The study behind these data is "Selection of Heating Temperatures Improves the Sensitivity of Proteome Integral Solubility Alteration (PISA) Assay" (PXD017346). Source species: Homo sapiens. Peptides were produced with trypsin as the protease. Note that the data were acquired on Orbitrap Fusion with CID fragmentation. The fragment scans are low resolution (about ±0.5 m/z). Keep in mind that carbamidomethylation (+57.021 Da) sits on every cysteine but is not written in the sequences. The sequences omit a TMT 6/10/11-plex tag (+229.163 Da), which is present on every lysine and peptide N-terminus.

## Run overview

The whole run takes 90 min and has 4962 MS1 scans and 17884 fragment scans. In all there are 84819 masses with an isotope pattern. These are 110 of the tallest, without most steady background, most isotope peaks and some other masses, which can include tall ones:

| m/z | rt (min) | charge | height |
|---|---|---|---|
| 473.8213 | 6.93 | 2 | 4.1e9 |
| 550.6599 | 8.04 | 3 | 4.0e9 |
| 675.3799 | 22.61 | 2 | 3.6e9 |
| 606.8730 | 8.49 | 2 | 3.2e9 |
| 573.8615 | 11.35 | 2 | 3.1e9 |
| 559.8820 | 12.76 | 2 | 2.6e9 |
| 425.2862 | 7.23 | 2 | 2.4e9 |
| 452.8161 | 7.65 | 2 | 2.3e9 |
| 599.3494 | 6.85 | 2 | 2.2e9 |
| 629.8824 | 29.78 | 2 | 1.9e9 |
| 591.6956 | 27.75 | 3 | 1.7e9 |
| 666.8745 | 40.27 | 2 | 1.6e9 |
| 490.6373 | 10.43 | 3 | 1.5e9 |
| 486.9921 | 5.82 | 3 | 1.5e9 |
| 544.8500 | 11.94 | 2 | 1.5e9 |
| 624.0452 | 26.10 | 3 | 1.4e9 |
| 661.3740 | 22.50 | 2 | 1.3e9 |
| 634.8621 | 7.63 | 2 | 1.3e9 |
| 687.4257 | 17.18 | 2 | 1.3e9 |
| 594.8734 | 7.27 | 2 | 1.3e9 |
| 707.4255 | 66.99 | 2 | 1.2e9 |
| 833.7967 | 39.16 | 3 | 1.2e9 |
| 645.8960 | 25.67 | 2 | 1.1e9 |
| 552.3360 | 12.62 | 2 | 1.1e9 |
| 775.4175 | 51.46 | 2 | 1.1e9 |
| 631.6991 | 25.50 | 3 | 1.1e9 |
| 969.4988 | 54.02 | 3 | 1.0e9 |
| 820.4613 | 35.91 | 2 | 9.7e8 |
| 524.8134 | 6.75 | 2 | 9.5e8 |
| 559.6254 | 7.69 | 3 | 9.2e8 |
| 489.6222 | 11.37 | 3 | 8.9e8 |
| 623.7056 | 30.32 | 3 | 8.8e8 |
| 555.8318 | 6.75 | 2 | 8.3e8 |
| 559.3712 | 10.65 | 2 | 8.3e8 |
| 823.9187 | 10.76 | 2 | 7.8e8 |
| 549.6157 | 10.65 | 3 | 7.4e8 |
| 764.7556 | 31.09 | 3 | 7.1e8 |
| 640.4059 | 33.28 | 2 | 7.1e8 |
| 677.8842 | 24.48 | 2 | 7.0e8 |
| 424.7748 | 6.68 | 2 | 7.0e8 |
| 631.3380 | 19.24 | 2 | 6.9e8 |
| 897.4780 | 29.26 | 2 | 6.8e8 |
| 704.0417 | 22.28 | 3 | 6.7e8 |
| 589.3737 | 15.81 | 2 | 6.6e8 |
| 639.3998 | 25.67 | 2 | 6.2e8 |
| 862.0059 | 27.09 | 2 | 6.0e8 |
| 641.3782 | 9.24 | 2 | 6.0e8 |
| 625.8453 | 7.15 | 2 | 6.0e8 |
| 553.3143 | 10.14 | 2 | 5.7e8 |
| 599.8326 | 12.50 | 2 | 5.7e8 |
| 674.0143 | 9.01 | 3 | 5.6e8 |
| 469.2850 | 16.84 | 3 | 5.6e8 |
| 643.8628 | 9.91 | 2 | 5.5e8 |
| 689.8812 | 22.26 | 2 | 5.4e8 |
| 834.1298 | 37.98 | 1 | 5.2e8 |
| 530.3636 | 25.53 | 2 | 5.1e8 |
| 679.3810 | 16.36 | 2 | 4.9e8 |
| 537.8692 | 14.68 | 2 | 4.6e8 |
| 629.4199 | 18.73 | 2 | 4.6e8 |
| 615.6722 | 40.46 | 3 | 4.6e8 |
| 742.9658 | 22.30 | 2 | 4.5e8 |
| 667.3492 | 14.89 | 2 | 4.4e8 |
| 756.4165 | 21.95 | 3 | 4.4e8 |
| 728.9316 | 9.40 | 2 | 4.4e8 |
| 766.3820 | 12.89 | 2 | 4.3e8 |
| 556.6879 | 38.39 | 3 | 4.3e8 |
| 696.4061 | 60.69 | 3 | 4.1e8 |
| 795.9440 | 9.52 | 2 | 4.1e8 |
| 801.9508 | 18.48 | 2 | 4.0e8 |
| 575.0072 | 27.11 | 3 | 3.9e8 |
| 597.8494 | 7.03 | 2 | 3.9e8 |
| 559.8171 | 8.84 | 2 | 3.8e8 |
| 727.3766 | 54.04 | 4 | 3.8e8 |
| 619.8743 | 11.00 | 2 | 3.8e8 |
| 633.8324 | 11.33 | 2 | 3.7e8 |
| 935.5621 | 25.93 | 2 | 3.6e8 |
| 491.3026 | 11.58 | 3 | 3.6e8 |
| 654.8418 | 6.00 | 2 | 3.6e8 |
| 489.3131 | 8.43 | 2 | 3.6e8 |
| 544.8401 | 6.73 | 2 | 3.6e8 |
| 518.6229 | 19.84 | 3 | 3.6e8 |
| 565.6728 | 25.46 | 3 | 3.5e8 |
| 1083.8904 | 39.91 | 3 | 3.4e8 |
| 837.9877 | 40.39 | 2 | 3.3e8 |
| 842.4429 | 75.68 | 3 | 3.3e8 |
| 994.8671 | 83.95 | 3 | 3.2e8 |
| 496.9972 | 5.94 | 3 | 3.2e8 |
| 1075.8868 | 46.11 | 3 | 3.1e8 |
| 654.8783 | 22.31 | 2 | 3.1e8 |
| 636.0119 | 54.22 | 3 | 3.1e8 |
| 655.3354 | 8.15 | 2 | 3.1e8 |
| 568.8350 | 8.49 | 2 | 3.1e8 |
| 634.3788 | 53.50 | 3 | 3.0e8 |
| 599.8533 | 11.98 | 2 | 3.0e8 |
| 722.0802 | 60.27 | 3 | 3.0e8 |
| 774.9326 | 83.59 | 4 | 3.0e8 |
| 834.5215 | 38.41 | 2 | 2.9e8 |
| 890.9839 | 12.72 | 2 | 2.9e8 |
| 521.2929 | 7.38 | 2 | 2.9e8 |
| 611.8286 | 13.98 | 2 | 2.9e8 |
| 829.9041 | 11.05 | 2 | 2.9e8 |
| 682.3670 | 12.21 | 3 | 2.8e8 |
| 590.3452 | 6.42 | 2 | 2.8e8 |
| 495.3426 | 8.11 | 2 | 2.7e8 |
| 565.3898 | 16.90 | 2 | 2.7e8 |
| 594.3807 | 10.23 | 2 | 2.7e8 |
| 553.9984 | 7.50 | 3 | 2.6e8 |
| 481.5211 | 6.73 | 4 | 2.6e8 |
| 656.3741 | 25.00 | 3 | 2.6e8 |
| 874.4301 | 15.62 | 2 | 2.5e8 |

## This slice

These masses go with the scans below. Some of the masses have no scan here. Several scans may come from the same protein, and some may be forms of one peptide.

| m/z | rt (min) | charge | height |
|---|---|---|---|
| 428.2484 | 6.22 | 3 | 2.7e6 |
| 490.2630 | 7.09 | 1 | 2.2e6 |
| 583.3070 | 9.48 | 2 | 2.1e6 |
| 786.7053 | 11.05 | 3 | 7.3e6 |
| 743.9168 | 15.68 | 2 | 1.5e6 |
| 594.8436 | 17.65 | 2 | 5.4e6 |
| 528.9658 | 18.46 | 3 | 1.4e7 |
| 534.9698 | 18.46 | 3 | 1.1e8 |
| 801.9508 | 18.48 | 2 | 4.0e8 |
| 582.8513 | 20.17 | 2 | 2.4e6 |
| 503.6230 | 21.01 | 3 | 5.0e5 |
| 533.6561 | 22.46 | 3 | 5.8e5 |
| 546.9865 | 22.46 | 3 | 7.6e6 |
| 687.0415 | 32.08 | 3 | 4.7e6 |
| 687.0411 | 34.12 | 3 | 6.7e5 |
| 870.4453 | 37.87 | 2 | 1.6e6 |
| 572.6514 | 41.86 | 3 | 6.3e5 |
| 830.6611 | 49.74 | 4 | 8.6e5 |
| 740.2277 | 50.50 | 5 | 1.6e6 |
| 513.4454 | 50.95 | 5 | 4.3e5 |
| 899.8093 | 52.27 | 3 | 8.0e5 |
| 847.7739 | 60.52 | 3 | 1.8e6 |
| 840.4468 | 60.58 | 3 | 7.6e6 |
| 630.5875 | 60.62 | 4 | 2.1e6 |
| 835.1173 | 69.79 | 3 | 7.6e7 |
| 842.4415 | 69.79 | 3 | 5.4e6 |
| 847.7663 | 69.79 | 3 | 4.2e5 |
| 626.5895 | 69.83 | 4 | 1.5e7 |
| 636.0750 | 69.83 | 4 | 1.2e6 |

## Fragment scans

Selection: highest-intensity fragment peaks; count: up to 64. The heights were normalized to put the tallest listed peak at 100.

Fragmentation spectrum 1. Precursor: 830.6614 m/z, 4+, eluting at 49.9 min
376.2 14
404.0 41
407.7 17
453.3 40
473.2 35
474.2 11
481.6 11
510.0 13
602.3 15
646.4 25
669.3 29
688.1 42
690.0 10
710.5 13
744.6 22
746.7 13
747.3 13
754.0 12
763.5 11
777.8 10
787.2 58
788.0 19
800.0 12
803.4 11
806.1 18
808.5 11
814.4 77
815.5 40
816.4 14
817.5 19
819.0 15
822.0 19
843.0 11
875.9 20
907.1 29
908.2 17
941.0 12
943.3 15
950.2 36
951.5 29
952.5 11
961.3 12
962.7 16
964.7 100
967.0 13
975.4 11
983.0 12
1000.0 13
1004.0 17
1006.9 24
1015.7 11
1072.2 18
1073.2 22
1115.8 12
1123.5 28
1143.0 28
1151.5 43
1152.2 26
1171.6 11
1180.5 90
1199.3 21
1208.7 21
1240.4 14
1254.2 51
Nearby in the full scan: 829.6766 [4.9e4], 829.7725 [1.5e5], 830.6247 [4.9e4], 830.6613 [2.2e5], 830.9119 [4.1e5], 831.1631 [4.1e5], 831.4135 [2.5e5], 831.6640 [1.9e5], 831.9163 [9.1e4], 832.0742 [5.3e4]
Proposed peptides: none found

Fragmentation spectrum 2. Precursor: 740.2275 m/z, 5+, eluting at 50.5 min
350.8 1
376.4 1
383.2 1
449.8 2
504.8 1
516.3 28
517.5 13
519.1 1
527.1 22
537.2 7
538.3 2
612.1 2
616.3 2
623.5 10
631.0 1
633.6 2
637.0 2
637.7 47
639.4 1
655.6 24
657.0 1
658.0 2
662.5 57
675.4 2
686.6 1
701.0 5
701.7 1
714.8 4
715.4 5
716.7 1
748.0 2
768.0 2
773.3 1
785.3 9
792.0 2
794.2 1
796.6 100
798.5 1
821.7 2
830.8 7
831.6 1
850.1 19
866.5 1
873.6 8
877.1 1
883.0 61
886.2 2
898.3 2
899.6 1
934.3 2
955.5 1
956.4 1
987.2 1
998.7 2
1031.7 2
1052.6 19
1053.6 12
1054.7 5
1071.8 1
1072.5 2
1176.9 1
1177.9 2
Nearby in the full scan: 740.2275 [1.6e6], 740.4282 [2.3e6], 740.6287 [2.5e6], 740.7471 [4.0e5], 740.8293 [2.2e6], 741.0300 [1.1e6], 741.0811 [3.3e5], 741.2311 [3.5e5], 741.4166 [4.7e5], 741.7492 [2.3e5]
Proposed peptides: {"LKPGFEVKPSELEPLHGVPGPGLDPFPR": 0.90}
Protein: Atrophin-1 (ATN1, P54259)
Assigned peaks: y4 at 516.3, y10 at 1052.6, y10(2+) at 527.1, b16(3+) at 830.8, b18(3+) at 883.0, b15(3+) or b8-18(2+) at 785.3, y4+i at 517.5, y10+i at 1053.6

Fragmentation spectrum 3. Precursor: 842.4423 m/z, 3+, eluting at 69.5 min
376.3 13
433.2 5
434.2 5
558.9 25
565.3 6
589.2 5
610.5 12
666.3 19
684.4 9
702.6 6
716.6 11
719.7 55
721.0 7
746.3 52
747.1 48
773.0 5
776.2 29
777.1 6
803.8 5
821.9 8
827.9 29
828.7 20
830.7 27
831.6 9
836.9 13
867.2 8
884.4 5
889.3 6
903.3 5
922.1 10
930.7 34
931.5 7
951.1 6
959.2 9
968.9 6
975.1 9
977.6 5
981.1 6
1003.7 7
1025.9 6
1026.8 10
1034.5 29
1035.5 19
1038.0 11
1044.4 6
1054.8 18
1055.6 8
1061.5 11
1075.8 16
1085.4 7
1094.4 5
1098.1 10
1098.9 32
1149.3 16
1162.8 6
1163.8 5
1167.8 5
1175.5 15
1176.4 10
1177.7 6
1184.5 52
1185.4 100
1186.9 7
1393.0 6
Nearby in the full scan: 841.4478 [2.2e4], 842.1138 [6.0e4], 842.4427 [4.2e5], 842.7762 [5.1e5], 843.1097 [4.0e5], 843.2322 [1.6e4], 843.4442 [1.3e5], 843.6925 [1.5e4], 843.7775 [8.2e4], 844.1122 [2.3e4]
Proposed peptides: {"TSFTPVGDVFELNFMNVK + a sodium ion in place of a proton (+21.982 Da) (site open)": 0.90}
Protein: Dolichyl-diphosphooligosaccharide--protein glycosyltransferase subunit 2 (RPN2, P04844)
Assigned peaks: y1 at 376.3, y3 at 589.2, y5 at 867.2, y5(2+) at 434.2, y7 at 1094.4, y10(2+) at 746.3, y11(2+) at 803.8, y14(2+) at 930.7, y15(2+) at 981.1, y16(2+) at 1054.8, y17(2+) at 1098.1, b3 at 565.3, b4 at 666.3, b8 at 1034.5, b11(2+) at 716.6, b12(2+) at 773.0, b14(2+) at 903.3, b15(2+) at 968.9, b17(2+) at 1075.8, b8+i at 1035.5

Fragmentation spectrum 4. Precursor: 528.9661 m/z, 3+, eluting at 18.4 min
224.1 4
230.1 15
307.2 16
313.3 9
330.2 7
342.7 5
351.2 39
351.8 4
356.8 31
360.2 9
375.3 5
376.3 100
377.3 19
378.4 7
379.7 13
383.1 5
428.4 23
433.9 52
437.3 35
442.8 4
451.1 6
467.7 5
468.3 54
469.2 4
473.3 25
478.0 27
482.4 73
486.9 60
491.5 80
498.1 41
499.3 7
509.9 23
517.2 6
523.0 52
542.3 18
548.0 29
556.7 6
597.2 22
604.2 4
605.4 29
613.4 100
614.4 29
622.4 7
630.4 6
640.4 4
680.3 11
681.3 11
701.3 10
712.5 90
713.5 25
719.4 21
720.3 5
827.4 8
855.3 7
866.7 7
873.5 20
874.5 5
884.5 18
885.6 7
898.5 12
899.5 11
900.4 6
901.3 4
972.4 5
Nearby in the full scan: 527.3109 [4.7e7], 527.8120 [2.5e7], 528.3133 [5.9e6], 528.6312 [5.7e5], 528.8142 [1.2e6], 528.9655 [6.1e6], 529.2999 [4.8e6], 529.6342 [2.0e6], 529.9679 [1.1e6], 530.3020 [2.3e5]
Proposed peptides: none found

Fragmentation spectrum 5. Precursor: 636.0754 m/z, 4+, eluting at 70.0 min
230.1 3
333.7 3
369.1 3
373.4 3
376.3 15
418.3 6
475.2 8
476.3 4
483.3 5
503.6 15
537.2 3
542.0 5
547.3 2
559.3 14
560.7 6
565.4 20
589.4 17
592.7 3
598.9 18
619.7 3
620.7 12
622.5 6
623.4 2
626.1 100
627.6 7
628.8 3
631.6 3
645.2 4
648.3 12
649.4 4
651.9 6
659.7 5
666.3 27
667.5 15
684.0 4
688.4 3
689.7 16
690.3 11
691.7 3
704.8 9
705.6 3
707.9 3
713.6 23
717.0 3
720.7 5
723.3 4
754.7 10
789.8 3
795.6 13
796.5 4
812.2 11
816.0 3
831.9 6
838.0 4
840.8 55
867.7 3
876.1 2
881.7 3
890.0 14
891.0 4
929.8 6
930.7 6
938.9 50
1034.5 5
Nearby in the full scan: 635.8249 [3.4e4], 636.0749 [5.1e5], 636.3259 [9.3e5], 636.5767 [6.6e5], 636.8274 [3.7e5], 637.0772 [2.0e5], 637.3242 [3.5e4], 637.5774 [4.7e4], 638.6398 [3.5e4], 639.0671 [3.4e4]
Relative to scan 3, this peptide measures about 15.97 Da heavier. Recurring here: scan 3's b3, b4, b8, y1 and y3. Moved by the same mass, divided by the ion's charge: that scan's y10(2+) to 754.7, y11(2+) to 812.2, y14(2+) to 938.9.
Proposed peptides: {"TSFTPVGDVFELNFMNVK with a calcium ion in place of two protons (+37.947 Da); the site is not settled": 0.90}
Protein: Dolichyl-diphosphooligosaccharide--protein glycosyltransferase subunit 2 (RPN2, P04844)
Assigned peaks: y1 at 376.3, y2 at 475.2, y3 at 589.4, y9(2+) at 704.8, y10(2+) at 754.7, y11(2+) at 812.2, y12(2+) at 840.8, y13(2+) at 890.0, y14(2+) at 938.9, b2 at 418.3, b3 at 565.4, b4 at 666.3, b8 at 1034.5, b3-18 at 547.3, b4-18 at 648.3, a3 at 537.2, b4-18+i at 649.4, b4+i at 667.5

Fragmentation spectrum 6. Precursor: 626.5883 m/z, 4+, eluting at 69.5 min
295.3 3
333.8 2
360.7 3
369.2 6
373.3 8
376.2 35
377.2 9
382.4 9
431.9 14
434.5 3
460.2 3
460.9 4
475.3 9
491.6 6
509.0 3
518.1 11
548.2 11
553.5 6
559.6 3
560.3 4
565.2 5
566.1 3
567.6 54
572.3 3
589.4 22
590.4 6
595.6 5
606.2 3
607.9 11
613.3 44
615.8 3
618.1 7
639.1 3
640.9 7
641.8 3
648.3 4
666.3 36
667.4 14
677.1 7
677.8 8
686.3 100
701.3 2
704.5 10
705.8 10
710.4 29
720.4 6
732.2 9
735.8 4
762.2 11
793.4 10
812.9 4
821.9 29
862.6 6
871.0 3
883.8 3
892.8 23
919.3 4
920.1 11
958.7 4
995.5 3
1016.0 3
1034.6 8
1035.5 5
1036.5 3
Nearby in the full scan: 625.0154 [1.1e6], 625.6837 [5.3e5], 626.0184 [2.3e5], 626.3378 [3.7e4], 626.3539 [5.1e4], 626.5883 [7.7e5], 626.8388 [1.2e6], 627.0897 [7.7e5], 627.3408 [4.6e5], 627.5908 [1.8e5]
Relative to scan 3, this peptide measures about 21.98 Da lighter. Recurring here: scan 3's b3, b4, b8, y1 and y3. Shifted by that mass, divided by the ion's charge: scan 3's b11(2+) to 705.8, b12(2+) to 762.2.
Proposed peptides: {"TSFTPVGDVFELNFMNVK": 0.99}
Protein: Dolichyl-diphosphooligosaccharide--protein glycosyltransferase subunit 2 (RPN2, P04844)
Assigned peaks: y1 at 376.2, y2 at 475.3, y3 at 589.4, y4 at 720.4, y9(2+) at 686.3, y11(2+) at 793.4, y12(2+) at 821.9, y13(2+) at 871.0, b3 at 565.2, b4 at 666.3, b5(2+) at 382.4, b6(2+) at 431.9, b8 at 1034.6, b9(2+) at 567.6, b10(2+) at 640.9, b11(2+) at 705.8, b12(2+) at 762.2, b14(2+) at 892.8, y3-17 at 572.3, b4-18 at 648.3, y1+i at 377.2, y3+i at 590.4, b4+i at 667.4, b8+i at 1035.5

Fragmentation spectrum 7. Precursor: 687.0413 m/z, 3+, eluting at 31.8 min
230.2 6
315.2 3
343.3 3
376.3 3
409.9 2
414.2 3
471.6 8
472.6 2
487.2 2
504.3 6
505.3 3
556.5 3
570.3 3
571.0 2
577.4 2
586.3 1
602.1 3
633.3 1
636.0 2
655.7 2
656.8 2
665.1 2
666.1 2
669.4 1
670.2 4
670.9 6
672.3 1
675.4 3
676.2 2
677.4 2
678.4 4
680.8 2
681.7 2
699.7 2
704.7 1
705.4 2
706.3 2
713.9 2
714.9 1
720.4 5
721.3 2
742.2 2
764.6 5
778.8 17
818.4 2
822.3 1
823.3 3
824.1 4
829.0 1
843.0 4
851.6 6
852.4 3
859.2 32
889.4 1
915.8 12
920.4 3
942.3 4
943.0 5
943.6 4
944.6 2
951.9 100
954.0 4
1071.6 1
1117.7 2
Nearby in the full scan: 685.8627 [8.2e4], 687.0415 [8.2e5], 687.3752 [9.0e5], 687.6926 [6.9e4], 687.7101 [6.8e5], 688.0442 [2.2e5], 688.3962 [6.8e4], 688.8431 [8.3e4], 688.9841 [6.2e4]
Proposed peptides: {"IAYQLAVEAESEQK with a sodium ion in place of a proton (+21.982 Da); the site is not settled": 0.90}
Protein: Coatomer subunit beta' (COPB2, P35606)
Assigned peaks: y1 at 376.3, y2 at 504.3, y6 at 942.3, y7 at 1071.6, y13(2+) at 859.2, b1 at 343.3, b2 at 414.2, b4 at 705.4, b8 at 1117.7, b12(2+) at 778.8

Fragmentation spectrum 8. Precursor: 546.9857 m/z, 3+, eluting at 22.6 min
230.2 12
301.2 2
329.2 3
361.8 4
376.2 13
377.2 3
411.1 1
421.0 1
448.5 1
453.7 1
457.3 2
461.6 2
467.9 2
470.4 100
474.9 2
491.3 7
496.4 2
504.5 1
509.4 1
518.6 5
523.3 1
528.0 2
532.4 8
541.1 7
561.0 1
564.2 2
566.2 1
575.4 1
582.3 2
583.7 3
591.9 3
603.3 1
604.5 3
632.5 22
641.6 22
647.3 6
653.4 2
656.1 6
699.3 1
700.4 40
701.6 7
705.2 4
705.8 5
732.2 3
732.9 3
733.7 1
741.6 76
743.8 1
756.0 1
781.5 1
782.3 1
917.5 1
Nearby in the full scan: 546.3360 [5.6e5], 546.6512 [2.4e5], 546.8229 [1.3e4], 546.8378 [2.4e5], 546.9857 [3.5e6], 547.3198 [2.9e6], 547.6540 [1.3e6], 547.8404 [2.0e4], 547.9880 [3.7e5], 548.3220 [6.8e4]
Proposed peptides: none found

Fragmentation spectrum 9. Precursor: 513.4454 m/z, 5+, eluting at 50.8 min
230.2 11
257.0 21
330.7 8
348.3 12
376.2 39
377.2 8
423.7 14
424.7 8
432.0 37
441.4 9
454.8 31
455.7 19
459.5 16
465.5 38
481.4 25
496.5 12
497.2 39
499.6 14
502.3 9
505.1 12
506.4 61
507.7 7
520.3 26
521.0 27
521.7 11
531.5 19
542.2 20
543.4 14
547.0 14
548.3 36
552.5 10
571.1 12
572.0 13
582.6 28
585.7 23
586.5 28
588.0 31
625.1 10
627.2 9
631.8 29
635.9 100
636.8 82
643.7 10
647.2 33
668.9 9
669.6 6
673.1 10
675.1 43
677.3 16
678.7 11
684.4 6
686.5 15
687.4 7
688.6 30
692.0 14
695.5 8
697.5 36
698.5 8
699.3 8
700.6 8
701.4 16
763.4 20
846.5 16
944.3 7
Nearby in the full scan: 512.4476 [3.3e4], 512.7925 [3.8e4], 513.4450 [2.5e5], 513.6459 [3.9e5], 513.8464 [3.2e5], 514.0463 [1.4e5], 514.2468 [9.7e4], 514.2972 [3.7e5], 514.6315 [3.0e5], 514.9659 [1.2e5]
Proposed peptides: {"PSQMEHAMETMMFTFHK and a sodium ion in place of a proton (+21.982 Da), position not fixed by the fragments": 0.90}
Protein: Protein S100-A10 (S100A10, P60903)
Assigned peaks: y1 at 376.2, y5(2+) at 454.8, y6(2+) at 520.3, y9(2+) at 700.6, y14(3+) at 675.1, b3 at 542.2, b6(2+) at 481.4, b8(2+) at 582.6, b9(2+) at 647.2, b10(2+) at 697.5, b6-17 at 944.3, y1+i at 377.2

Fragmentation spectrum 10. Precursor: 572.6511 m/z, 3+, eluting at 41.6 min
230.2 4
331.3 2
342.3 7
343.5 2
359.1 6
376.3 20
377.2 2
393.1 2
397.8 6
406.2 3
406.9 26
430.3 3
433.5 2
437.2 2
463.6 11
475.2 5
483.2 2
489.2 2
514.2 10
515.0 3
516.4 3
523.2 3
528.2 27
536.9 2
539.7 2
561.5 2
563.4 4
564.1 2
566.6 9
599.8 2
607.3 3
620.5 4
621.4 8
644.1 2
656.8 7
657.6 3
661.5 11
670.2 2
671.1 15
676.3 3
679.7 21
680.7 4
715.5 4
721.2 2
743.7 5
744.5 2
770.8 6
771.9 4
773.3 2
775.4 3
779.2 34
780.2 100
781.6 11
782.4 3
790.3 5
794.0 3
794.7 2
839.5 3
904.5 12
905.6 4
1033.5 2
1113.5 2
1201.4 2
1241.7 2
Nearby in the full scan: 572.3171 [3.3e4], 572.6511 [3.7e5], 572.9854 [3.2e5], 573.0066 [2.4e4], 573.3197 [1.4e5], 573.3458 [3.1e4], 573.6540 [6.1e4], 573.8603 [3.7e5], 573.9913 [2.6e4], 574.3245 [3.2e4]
Proposed peptides: unknown

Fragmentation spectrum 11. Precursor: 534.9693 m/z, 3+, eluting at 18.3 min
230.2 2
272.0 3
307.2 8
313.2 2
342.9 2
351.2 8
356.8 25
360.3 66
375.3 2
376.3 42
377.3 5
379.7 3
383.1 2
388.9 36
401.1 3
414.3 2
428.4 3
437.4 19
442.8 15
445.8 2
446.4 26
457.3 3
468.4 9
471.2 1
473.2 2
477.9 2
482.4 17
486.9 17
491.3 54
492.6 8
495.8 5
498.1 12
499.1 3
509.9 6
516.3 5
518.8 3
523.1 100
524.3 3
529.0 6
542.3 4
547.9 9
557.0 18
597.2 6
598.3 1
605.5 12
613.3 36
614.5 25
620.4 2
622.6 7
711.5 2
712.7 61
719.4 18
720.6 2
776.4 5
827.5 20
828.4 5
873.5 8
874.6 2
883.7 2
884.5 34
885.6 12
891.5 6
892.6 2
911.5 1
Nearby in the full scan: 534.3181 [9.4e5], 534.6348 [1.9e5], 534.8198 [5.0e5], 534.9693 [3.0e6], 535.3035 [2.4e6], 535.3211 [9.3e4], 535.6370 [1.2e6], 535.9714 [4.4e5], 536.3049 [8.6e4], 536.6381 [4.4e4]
Proposed peptides: {"LQAAVDGPMDK": 0.99}
Protein: B-cell receptor-associated protein 31 (BCAP31, P51572)
Assigned peaks: y1 at 376.3, y2 at 491.3, y4 at 719.4, y4(2+) at 360.3, y5 at 776.4, y5(2+) at 388.9, y6 at 891.5, y6(2+) at 446.4, y7(2+) at 495.8, b3 at 542.3, b4 at 613.3, b4(2+) at 307.2, b5(2+) at 356.8, b6 at 827.5, b7 at 884.5, b7(2+) at 442.8, b9(2+) at 557.0, y6-18(2+) at 437.4, y7-18(2+) at 486.9, b8-18(2+) at 482.4, b9-18(2+) at 547.9, b10-18(2+) at 605.5, y1+i at 377.3, y4+i at 720.6, b6+i at 828.4, b7+i at 885.6, y6+i at 892.6

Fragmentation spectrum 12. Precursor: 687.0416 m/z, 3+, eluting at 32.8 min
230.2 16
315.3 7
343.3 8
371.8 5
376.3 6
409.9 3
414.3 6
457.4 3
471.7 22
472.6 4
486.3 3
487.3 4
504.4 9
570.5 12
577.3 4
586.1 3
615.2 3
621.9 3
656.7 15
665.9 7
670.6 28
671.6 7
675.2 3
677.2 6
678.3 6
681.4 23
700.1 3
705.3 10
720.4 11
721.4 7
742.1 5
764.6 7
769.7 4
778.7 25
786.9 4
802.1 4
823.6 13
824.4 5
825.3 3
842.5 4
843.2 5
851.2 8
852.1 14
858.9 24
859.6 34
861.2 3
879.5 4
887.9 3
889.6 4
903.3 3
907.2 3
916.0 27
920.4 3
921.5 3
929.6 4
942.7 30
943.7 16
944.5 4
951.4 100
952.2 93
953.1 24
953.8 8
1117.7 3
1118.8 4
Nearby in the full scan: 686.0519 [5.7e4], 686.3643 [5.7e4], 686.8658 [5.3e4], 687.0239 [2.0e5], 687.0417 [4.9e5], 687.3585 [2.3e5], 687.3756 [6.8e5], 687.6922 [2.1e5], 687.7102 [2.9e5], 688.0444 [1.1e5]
Same precursor as scan 7. A modification may sit on another residue here, which would move the fragments between the two sites. Shared peaks include scan 7's b2, b4, b8, b12(2+), y1, y2, y6 and y13(2+).
Proposed peptides: {"IAYQLAVEAESEQK with a sodium ion in place of a proton (+21.982 Da) (unlocalised)": 0.90}
Protein: Coatomer subunit beta' (COPB2, P35606)
Assigned peaks: y1 at 376.3, y2 at 504.4, y4 at 720.4, y6 at 942.7, y6(2+) at 471.7, y11(2+) at 742.1, y12(2+) at 823.6, y13(2+) at 858.9, b1 at 343.3, b2 at 414.3, b3 at 577.3, b4 at 705.3, b6 at 889.6, b8 at 1117.7, b10(2+) at 670.6, b12(2+) at 778.7, b13(2+) at 842.5, y2-17 at 487.3, a1 at 315.3, prec-18(3+) at 681.4, y6+i at 943.7

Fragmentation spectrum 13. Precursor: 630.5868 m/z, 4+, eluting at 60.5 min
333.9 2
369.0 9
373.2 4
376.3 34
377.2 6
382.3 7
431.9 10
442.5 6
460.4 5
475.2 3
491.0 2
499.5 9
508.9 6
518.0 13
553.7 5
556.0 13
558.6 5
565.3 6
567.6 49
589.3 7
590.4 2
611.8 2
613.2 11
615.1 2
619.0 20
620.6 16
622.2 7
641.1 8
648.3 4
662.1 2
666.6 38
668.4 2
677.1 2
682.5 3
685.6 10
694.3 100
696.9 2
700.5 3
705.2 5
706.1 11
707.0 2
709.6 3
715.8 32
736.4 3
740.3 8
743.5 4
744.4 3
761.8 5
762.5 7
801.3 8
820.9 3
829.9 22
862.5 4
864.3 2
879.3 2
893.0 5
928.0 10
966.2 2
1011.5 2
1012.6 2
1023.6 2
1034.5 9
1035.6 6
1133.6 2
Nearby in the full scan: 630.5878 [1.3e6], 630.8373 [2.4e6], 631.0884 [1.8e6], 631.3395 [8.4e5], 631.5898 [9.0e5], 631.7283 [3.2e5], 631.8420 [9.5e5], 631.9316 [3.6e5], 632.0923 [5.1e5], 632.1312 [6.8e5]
Against scan 6, the neutral mass is about 15.99 Da heavier. The peaks in common include that scan's b4, b6(2+), b8, b9(2+), b10(2+), y1, y2 and y3. Shifted by that mass, divided by the ion's charge: that scan's y4 to 736.4, y9(2+) to 694.3.
Proposed peptides: {"TSFTPVGDVFELNFM[Oxidation]NVK": 0.99}
Protein: Dolichyl-diphosphooligosaccharide--protein glycosyltransferase subunit 2 (RPN2, P04844)
Assigned peaks: y1 at 376.3, y2 at 475.2, y3 at 589.3, y4 at 736.4, y4(2+) at 369.0, y6(2+) at 499.5, y7(2+) at 556.0, y8(2+) at 620.6, y9(2+) at 694.3, y10(2+) at 743.5, y14(2+) at 928.0, b3 at 565.3, b4 at 666.6, b6 at 862.5, b6(2+) at 431.9, b8 at 1034.5, b8(2+) at 518.0, b9 at 1133.6, b9(2+) at 567.6, b10(2+) at 641.1, b4-18 at 648.3, y1+i at 377.2, y3+i at 590.4, b8+i at 1035.6

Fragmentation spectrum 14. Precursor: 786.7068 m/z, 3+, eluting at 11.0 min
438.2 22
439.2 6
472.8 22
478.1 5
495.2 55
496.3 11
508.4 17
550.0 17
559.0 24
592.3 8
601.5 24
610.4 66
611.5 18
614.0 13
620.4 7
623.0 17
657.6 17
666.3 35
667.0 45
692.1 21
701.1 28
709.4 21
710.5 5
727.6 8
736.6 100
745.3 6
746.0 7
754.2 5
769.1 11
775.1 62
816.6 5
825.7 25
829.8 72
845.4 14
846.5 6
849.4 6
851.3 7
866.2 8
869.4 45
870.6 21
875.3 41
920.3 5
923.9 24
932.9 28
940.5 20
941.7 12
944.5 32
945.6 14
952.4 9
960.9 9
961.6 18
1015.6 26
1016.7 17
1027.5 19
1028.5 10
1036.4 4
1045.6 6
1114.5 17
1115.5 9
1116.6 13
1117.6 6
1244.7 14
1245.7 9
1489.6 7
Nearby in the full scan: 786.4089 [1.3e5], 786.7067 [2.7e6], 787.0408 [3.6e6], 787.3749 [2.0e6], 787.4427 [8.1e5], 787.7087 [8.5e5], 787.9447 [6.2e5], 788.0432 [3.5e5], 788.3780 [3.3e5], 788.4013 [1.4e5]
Proposed peptides: {"QNEPFVATQSSACVDGPANH": 0.99}
Protein: Potassium channel subfamily K member 1 (KCNK1, O00180)
Assigned peaks: y4 at 438.2, y5 at 495.2, y6 at 610.4, y7 at 709.4, y8 at 869.4, y9 at 940.5, y10 at 1027.5, y11 at 1114.5, b3 at 601.5, b5 at 845.4, b6 at 944.5, b6(2+) at 472.8, b7 at 1015.6, b7(2+) at 508.4, b8 at 1116.6, b8(2+) at 559.0, b9 at 1244.7, b9(2+) at 623.0, b10(2+) at 666.3, b13(2+) at 825.7, b14(2+) at 875.3, b15(2+) at 932.9, b16(2+) at 960.9, y6-18 at 592.3, y8-18 at 851.3, y17-18(2+) at 870.6, b11-18(2+) at 701.1, b12-18(2+) at 736.6, b13-18(2+) at 816.6, y4+i at 439.2, y5+i at 496.3, y6+i at 611.5, y7+i at 710.5, b5+i at 846.5, y9+i at 941.7, b6+i at 945.6, b7+i at 1016.7, y10+i at 1028.5, y11+i at 1115.5, b8+i at 1117.6, b9+i at 1245.7

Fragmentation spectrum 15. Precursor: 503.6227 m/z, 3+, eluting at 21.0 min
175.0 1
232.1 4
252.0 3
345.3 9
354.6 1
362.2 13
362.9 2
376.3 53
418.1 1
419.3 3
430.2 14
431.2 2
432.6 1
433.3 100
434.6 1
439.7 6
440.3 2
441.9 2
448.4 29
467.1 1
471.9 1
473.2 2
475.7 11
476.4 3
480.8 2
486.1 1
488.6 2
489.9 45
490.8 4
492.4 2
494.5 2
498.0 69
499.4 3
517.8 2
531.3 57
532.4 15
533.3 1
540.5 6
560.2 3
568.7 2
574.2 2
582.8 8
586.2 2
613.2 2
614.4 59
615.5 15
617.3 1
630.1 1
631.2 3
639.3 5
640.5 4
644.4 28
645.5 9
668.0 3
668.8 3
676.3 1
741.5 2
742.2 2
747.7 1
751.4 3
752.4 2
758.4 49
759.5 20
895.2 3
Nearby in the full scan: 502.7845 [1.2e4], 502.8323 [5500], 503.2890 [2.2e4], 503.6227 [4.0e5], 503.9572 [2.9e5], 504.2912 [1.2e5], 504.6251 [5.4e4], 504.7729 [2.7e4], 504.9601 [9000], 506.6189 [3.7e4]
Proposed peptides: {"AEALHNIWLGR": 0.99}
Protein: UPF0415 protein C7orf25 (C7orf25, Q9BPX7)
Assigned peaks: y2 at 232.1, y3 at 345.3, y4 at 531.3, y5 at 644.4, y6 at 758.4, y7(2+) at 448.4, y9(2+) at 540.5, b2 at 430.2, b4 at 614.4, b5 at 751.4, b5(2+) at 376.3, b6(2+) at 433.3, b7(2+) at 489.9, b8(2+) at 582.8, b9(2+) at 639.3, b10(2+) at 668.0, b7-18(2+) at 480.8, a3 at 473.2, b2+i at 431.2, y4+i at 532.4, b4+i at 615.5, y5+i at 645.5, b5+i at 752.4, y6+i at 759.5

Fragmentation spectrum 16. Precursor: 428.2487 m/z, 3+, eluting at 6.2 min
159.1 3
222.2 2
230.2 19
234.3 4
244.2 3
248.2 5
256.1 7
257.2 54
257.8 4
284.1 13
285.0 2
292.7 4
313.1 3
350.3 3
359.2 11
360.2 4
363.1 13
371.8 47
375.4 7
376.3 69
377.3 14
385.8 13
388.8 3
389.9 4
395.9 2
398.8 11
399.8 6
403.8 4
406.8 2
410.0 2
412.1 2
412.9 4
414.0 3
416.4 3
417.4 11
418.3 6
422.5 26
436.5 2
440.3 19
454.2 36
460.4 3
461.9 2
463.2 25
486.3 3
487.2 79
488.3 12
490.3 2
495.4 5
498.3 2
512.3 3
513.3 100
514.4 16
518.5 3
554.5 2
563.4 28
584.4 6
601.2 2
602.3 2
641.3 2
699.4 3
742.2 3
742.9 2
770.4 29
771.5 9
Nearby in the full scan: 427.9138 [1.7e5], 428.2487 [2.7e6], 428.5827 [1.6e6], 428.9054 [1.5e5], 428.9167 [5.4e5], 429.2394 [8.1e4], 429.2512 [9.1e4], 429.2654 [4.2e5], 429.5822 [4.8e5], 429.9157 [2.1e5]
Proposed peptides: {"AWPDPRRR": 0.55}
Protein: UPF0450 protein C17orf58 (C17orf58, Q2M2W7), if the peptide is right
Assigned peaks: y6(2+) or b5(2+) at 398.8, y3 or b2 at 487.2, prec-18(3+) at 422.5, W immonium at 159.1

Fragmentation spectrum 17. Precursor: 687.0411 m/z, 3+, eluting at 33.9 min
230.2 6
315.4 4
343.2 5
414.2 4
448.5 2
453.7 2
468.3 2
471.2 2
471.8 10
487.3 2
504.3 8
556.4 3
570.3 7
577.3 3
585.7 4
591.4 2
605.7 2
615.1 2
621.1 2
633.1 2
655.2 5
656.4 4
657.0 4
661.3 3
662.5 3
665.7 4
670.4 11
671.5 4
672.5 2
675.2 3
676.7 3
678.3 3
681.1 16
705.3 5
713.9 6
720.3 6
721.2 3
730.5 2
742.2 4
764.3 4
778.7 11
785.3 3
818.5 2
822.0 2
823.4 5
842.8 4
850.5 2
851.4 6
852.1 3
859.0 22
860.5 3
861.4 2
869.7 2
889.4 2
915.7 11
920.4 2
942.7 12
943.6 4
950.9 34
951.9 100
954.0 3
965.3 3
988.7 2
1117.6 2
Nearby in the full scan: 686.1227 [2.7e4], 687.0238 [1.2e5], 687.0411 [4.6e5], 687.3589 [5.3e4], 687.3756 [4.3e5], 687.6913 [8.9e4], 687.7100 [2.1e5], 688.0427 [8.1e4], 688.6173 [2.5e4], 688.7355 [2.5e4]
The same precursor as scan 7, but 2 min later. Shared peaks include that scan's b1, b2, b4, b8, b12(2+), y2 and y13(2+).
Proposed peptides: {"IAYQLAVEAESEQK and a sodium ion in place of a proton (+21.982 Da), position not fixed by the fragments": 0.90}
Protein: Coatomer subunit beta' (COPB2, P35606)
Assigned peaks: y2 at 504.3, y3 at 655.2, y6(2+) at 471.8, y12(2+) at 823.4, y13(2+) at 859.0, b1 at 343.2, b2 at 414.2, b3 at 577.3, b4 at 705.3, b5 at 818.5, b6 at 889.4, b8 at 1117.6, b12(2+) at 778.7, prec-18(3+) at 681.1

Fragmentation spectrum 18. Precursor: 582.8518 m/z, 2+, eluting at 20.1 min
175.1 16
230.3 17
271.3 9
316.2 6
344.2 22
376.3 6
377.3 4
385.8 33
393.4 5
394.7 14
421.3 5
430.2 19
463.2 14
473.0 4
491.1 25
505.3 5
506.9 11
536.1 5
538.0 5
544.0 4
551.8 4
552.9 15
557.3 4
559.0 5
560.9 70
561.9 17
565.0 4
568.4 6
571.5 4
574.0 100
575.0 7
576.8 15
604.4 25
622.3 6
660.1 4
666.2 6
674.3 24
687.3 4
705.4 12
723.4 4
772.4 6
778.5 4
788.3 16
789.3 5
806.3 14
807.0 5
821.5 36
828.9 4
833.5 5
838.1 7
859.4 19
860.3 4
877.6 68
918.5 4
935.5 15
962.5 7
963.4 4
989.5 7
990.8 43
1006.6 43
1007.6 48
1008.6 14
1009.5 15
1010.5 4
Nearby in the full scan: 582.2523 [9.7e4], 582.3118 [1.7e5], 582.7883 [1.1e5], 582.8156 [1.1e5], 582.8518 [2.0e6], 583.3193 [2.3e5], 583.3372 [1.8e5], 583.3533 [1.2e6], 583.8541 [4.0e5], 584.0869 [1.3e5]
Proposed peptides: {"NFLTTAIR": 0.99}
Protein: Sterol-4-alpha-carboxylate 3-dehydrogenase, decarboxylating (NSDHL, Q15738)
Assigned peaks: y1 at 175.1, y6 at 674.3, y7 at 821.5, b1 at 344.2, b2 at 491.1, b3 at 604.4, b4 at 705.4, b5 at 806.3, b6 at 877.6, b7 at 990.8, y2-17 at 271.3, b4-18 at 687.3, b6-18 at 859.4, a1 at 316.2, a2 at 463.2, a5 at 778.5, prec-18(2+) at 574.0

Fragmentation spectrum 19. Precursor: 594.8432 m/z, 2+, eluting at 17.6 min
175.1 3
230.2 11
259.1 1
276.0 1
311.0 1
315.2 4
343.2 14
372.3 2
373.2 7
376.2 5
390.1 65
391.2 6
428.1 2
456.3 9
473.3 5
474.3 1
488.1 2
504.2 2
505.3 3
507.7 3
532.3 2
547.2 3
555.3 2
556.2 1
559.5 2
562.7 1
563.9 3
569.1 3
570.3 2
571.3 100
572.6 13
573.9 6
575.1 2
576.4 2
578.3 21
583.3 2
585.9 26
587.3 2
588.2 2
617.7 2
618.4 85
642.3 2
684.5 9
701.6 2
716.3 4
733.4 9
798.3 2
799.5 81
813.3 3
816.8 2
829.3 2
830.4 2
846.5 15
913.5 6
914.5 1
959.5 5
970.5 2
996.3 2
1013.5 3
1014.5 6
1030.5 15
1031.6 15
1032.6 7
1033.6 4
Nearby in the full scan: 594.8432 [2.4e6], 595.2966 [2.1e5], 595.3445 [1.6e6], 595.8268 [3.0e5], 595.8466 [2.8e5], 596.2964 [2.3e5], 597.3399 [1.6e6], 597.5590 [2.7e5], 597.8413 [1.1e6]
Proposed peptides: {"LLDIDNTR": 0.99}
Protein: Keratin, type I cytoskeletal 9 (KRT9, P35527) (or a close relative), a common contaminant
Assigned peaks: y1 at 175.1, y3 at 390.1, y4 at 505.3, y5 at 618.4, y6 at 733.4, y7 at 846.5, b1 at 343.2, b2 at 456.3, b3 at 571.3, b4 at 684.5, b5 at 799.5, b6 at 913.5, b7 at 1014.5, y3-17 at 373.2, y6-17 at 716.3, y7-17 at 829.3, a1 at 315.2, prec-18(2+) at 585.9, y3+i at 391.2, b6+i at 914.5

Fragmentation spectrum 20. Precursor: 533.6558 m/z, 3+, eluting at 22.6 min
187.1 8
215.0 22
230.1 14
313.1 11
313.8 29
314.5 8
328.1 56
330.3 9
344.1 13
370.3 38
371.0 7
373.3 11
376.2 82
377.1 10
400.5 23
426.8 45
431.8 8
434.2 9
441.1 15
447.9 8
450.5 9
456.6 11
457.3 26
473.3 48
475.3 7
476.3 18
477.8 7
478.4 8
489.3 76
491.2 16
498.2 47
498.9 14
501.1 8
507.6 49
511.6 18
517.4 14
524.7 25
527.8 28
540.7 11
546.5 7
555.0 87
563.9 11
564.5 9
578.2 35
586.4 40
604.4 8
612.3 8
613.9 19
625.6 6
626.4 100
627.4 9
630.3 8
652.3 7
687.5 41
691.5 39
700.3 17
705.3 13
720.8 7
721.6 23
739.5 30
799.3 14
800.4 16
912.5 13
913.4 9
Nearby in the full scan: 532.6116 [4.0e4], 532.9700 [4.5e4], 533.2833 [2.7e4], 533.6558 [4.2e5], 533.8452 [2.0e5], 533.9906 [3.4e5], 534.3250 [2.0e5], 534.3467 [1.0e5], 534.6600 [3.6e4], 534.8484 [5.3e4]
Proposed peptides: unassigned

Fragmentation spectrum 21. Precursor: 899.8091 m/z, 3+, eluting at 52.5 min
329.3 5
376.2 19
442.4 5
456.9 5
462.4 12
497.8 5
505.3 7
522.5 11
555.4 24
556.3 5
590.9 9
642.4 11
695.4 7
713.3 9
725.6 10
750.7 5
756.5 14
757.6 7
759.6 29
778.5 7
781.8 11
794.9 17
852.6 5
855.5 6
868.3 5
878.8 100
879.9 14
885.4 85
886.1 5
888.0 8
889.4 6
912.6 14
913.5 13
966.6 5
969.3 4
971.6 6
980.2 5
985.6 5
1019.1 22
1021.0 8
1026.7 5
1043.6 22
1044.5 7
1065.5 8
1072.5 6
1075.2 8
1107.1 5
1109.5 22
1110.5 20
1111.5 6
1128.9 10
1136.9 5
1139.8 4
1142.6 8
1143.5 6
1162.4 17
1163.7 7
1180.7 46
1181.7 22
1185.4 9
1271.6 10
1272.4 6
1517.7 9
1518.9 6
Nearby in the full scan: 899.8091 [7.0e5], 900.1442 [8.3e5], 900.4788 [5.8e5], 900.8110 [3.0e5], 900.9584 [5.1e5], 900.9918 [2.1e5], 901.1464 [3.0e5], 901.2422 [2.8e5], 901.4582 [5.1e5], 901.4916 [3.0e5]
Proposed peptides: none found

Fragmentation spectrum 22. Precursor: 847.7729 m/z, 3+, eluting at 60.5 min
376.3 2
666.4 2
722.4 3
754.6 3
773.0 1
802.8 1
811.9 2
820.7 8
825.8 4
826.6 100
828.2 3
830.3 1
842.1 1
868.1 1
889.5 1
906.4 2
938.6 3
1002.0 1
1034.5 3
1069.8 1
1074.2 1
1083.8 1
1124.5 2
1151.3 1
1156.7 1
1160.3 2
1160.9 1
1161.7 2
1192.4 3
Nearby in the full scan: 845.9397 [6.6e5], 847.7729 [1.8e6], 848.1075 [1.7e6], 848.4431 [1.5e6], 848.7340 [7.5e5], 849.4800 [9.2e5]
Proposed peptides: {"TSFTPVGDVFELNFM[Oxidation]NVK with a sodium ion in place of a proton (+21.982 Da) (unlocalised)": 0.40}
Protein: Dolichyl-diphosphooligosaccharide--protein glycosyltransferase subunit 2 (RPN2, P04844), if the peptide is right
Assigned peaks: y10(2+) at 754.6, y14(2+) at 938.6, b4 at 666.4, b8 at 1034.5

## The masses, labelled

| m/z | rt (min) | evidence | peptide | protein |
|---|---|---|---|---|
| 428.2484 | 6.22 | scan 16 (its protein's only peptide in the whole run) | AWPDPRRR (uncertain) | C17orf58, if the peptide is right (rests on one peptide) |
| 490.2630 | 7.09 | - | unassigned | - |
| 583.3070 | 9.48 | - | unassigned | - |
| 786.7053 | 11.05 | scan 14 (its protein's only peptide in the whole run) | QNEPFVATQSSACVDGPANH | KCNK1 (rests on one peptide) |
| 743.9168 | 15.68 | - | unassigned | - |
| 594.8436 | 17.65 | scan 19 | LLDIDNTR | KRT9 (or a close relative), a contaminant |
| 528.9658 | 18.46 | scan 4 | unassigned | - |
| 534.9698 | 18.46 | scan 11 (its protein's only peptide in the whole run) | LQAAVDGPMDK | BCAP31 (rests on one peptide) |
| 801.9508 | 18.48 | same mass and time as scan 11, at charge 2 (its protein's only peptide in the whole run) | LQAAVDGPMDK | BCAP31 (rests on one peptide) |
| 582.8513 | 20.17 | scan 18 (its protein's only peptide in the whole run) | NFLTTAIR | NSDHL (rests on one peptide) |
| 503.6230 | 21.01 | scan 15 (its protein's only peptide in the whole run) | AEALHNIWLGR | C7orf25 (rests on one peptide) |
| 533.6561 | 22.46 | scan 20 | unassigned | - |
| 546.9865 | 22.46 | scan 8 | unassigned | - |
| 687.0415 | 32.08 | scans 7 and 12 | IAYQLAVEAESEQK plus a sodium ion in place of a proton (+21.982 Da), site not determined | COPB2 |
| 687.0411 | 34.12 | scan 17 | IAYQLAVEAESEQK with a sodium ion in place of a proton (+21.982 Da); the site is not settled | COPB2 |
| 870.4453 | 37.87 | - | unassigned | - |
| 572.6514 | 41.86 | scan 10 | unassigned | - |
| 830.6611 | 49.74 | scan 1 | unassigned | - |
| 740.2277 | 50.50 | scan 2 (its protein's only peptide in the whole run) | LKPGFEVKPSELEPLHGVPGPGLDPFPR | ATN1 (rests on one peptide) |
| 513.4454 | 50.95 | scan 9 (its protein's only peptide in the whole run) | PSQMEHAMETMMFTFHK, carrying a sodium ion in place of a proton (+21.982 Da) at an undetermined site | S100A10 (rests on one peptide) |
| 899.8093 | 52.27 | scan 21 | unassigned | - |
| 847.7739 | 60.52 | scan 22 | TSFTPVGDVFELNFM[Oxidation]NVK with a sodium ion in place of a proton (+21.982 Da); the site is not settled (only a guess) | RPN2, if the peptide is right |
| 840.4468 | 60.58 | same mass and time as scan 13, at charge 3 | TSFTPVGDVFELNFM[Oxidation]NVK | RPN2 |
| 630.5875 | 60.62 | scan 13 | TSFTPVGDVFELNFM[Oxidation]NVK | RPN2 |
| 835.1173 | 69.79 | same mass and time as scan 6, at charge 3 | TSFTPVGDVFELNFMNVK | RPN2 |
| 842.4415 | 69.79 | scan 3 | TSFTPVGDVFELNFMNVK with a sodium ion in place of a proton (+21.982 Da); the site is not settled | RPN2 |
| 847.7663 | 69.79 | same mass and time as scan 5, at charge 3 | TSFTPVGDVFELNFMNVK with a calcium ion in place of two protons (+37.947 Da); the site is not settled | RPN2 |
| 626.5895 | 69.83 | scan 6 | TSFTPVGDVFELNFMNVK | RPN2 |
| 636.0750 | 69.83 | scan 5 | TSFTPVGDVFELNFMNVK + a calcium ion in place of two protons (+37.947 Da) (site open) | RPN2 |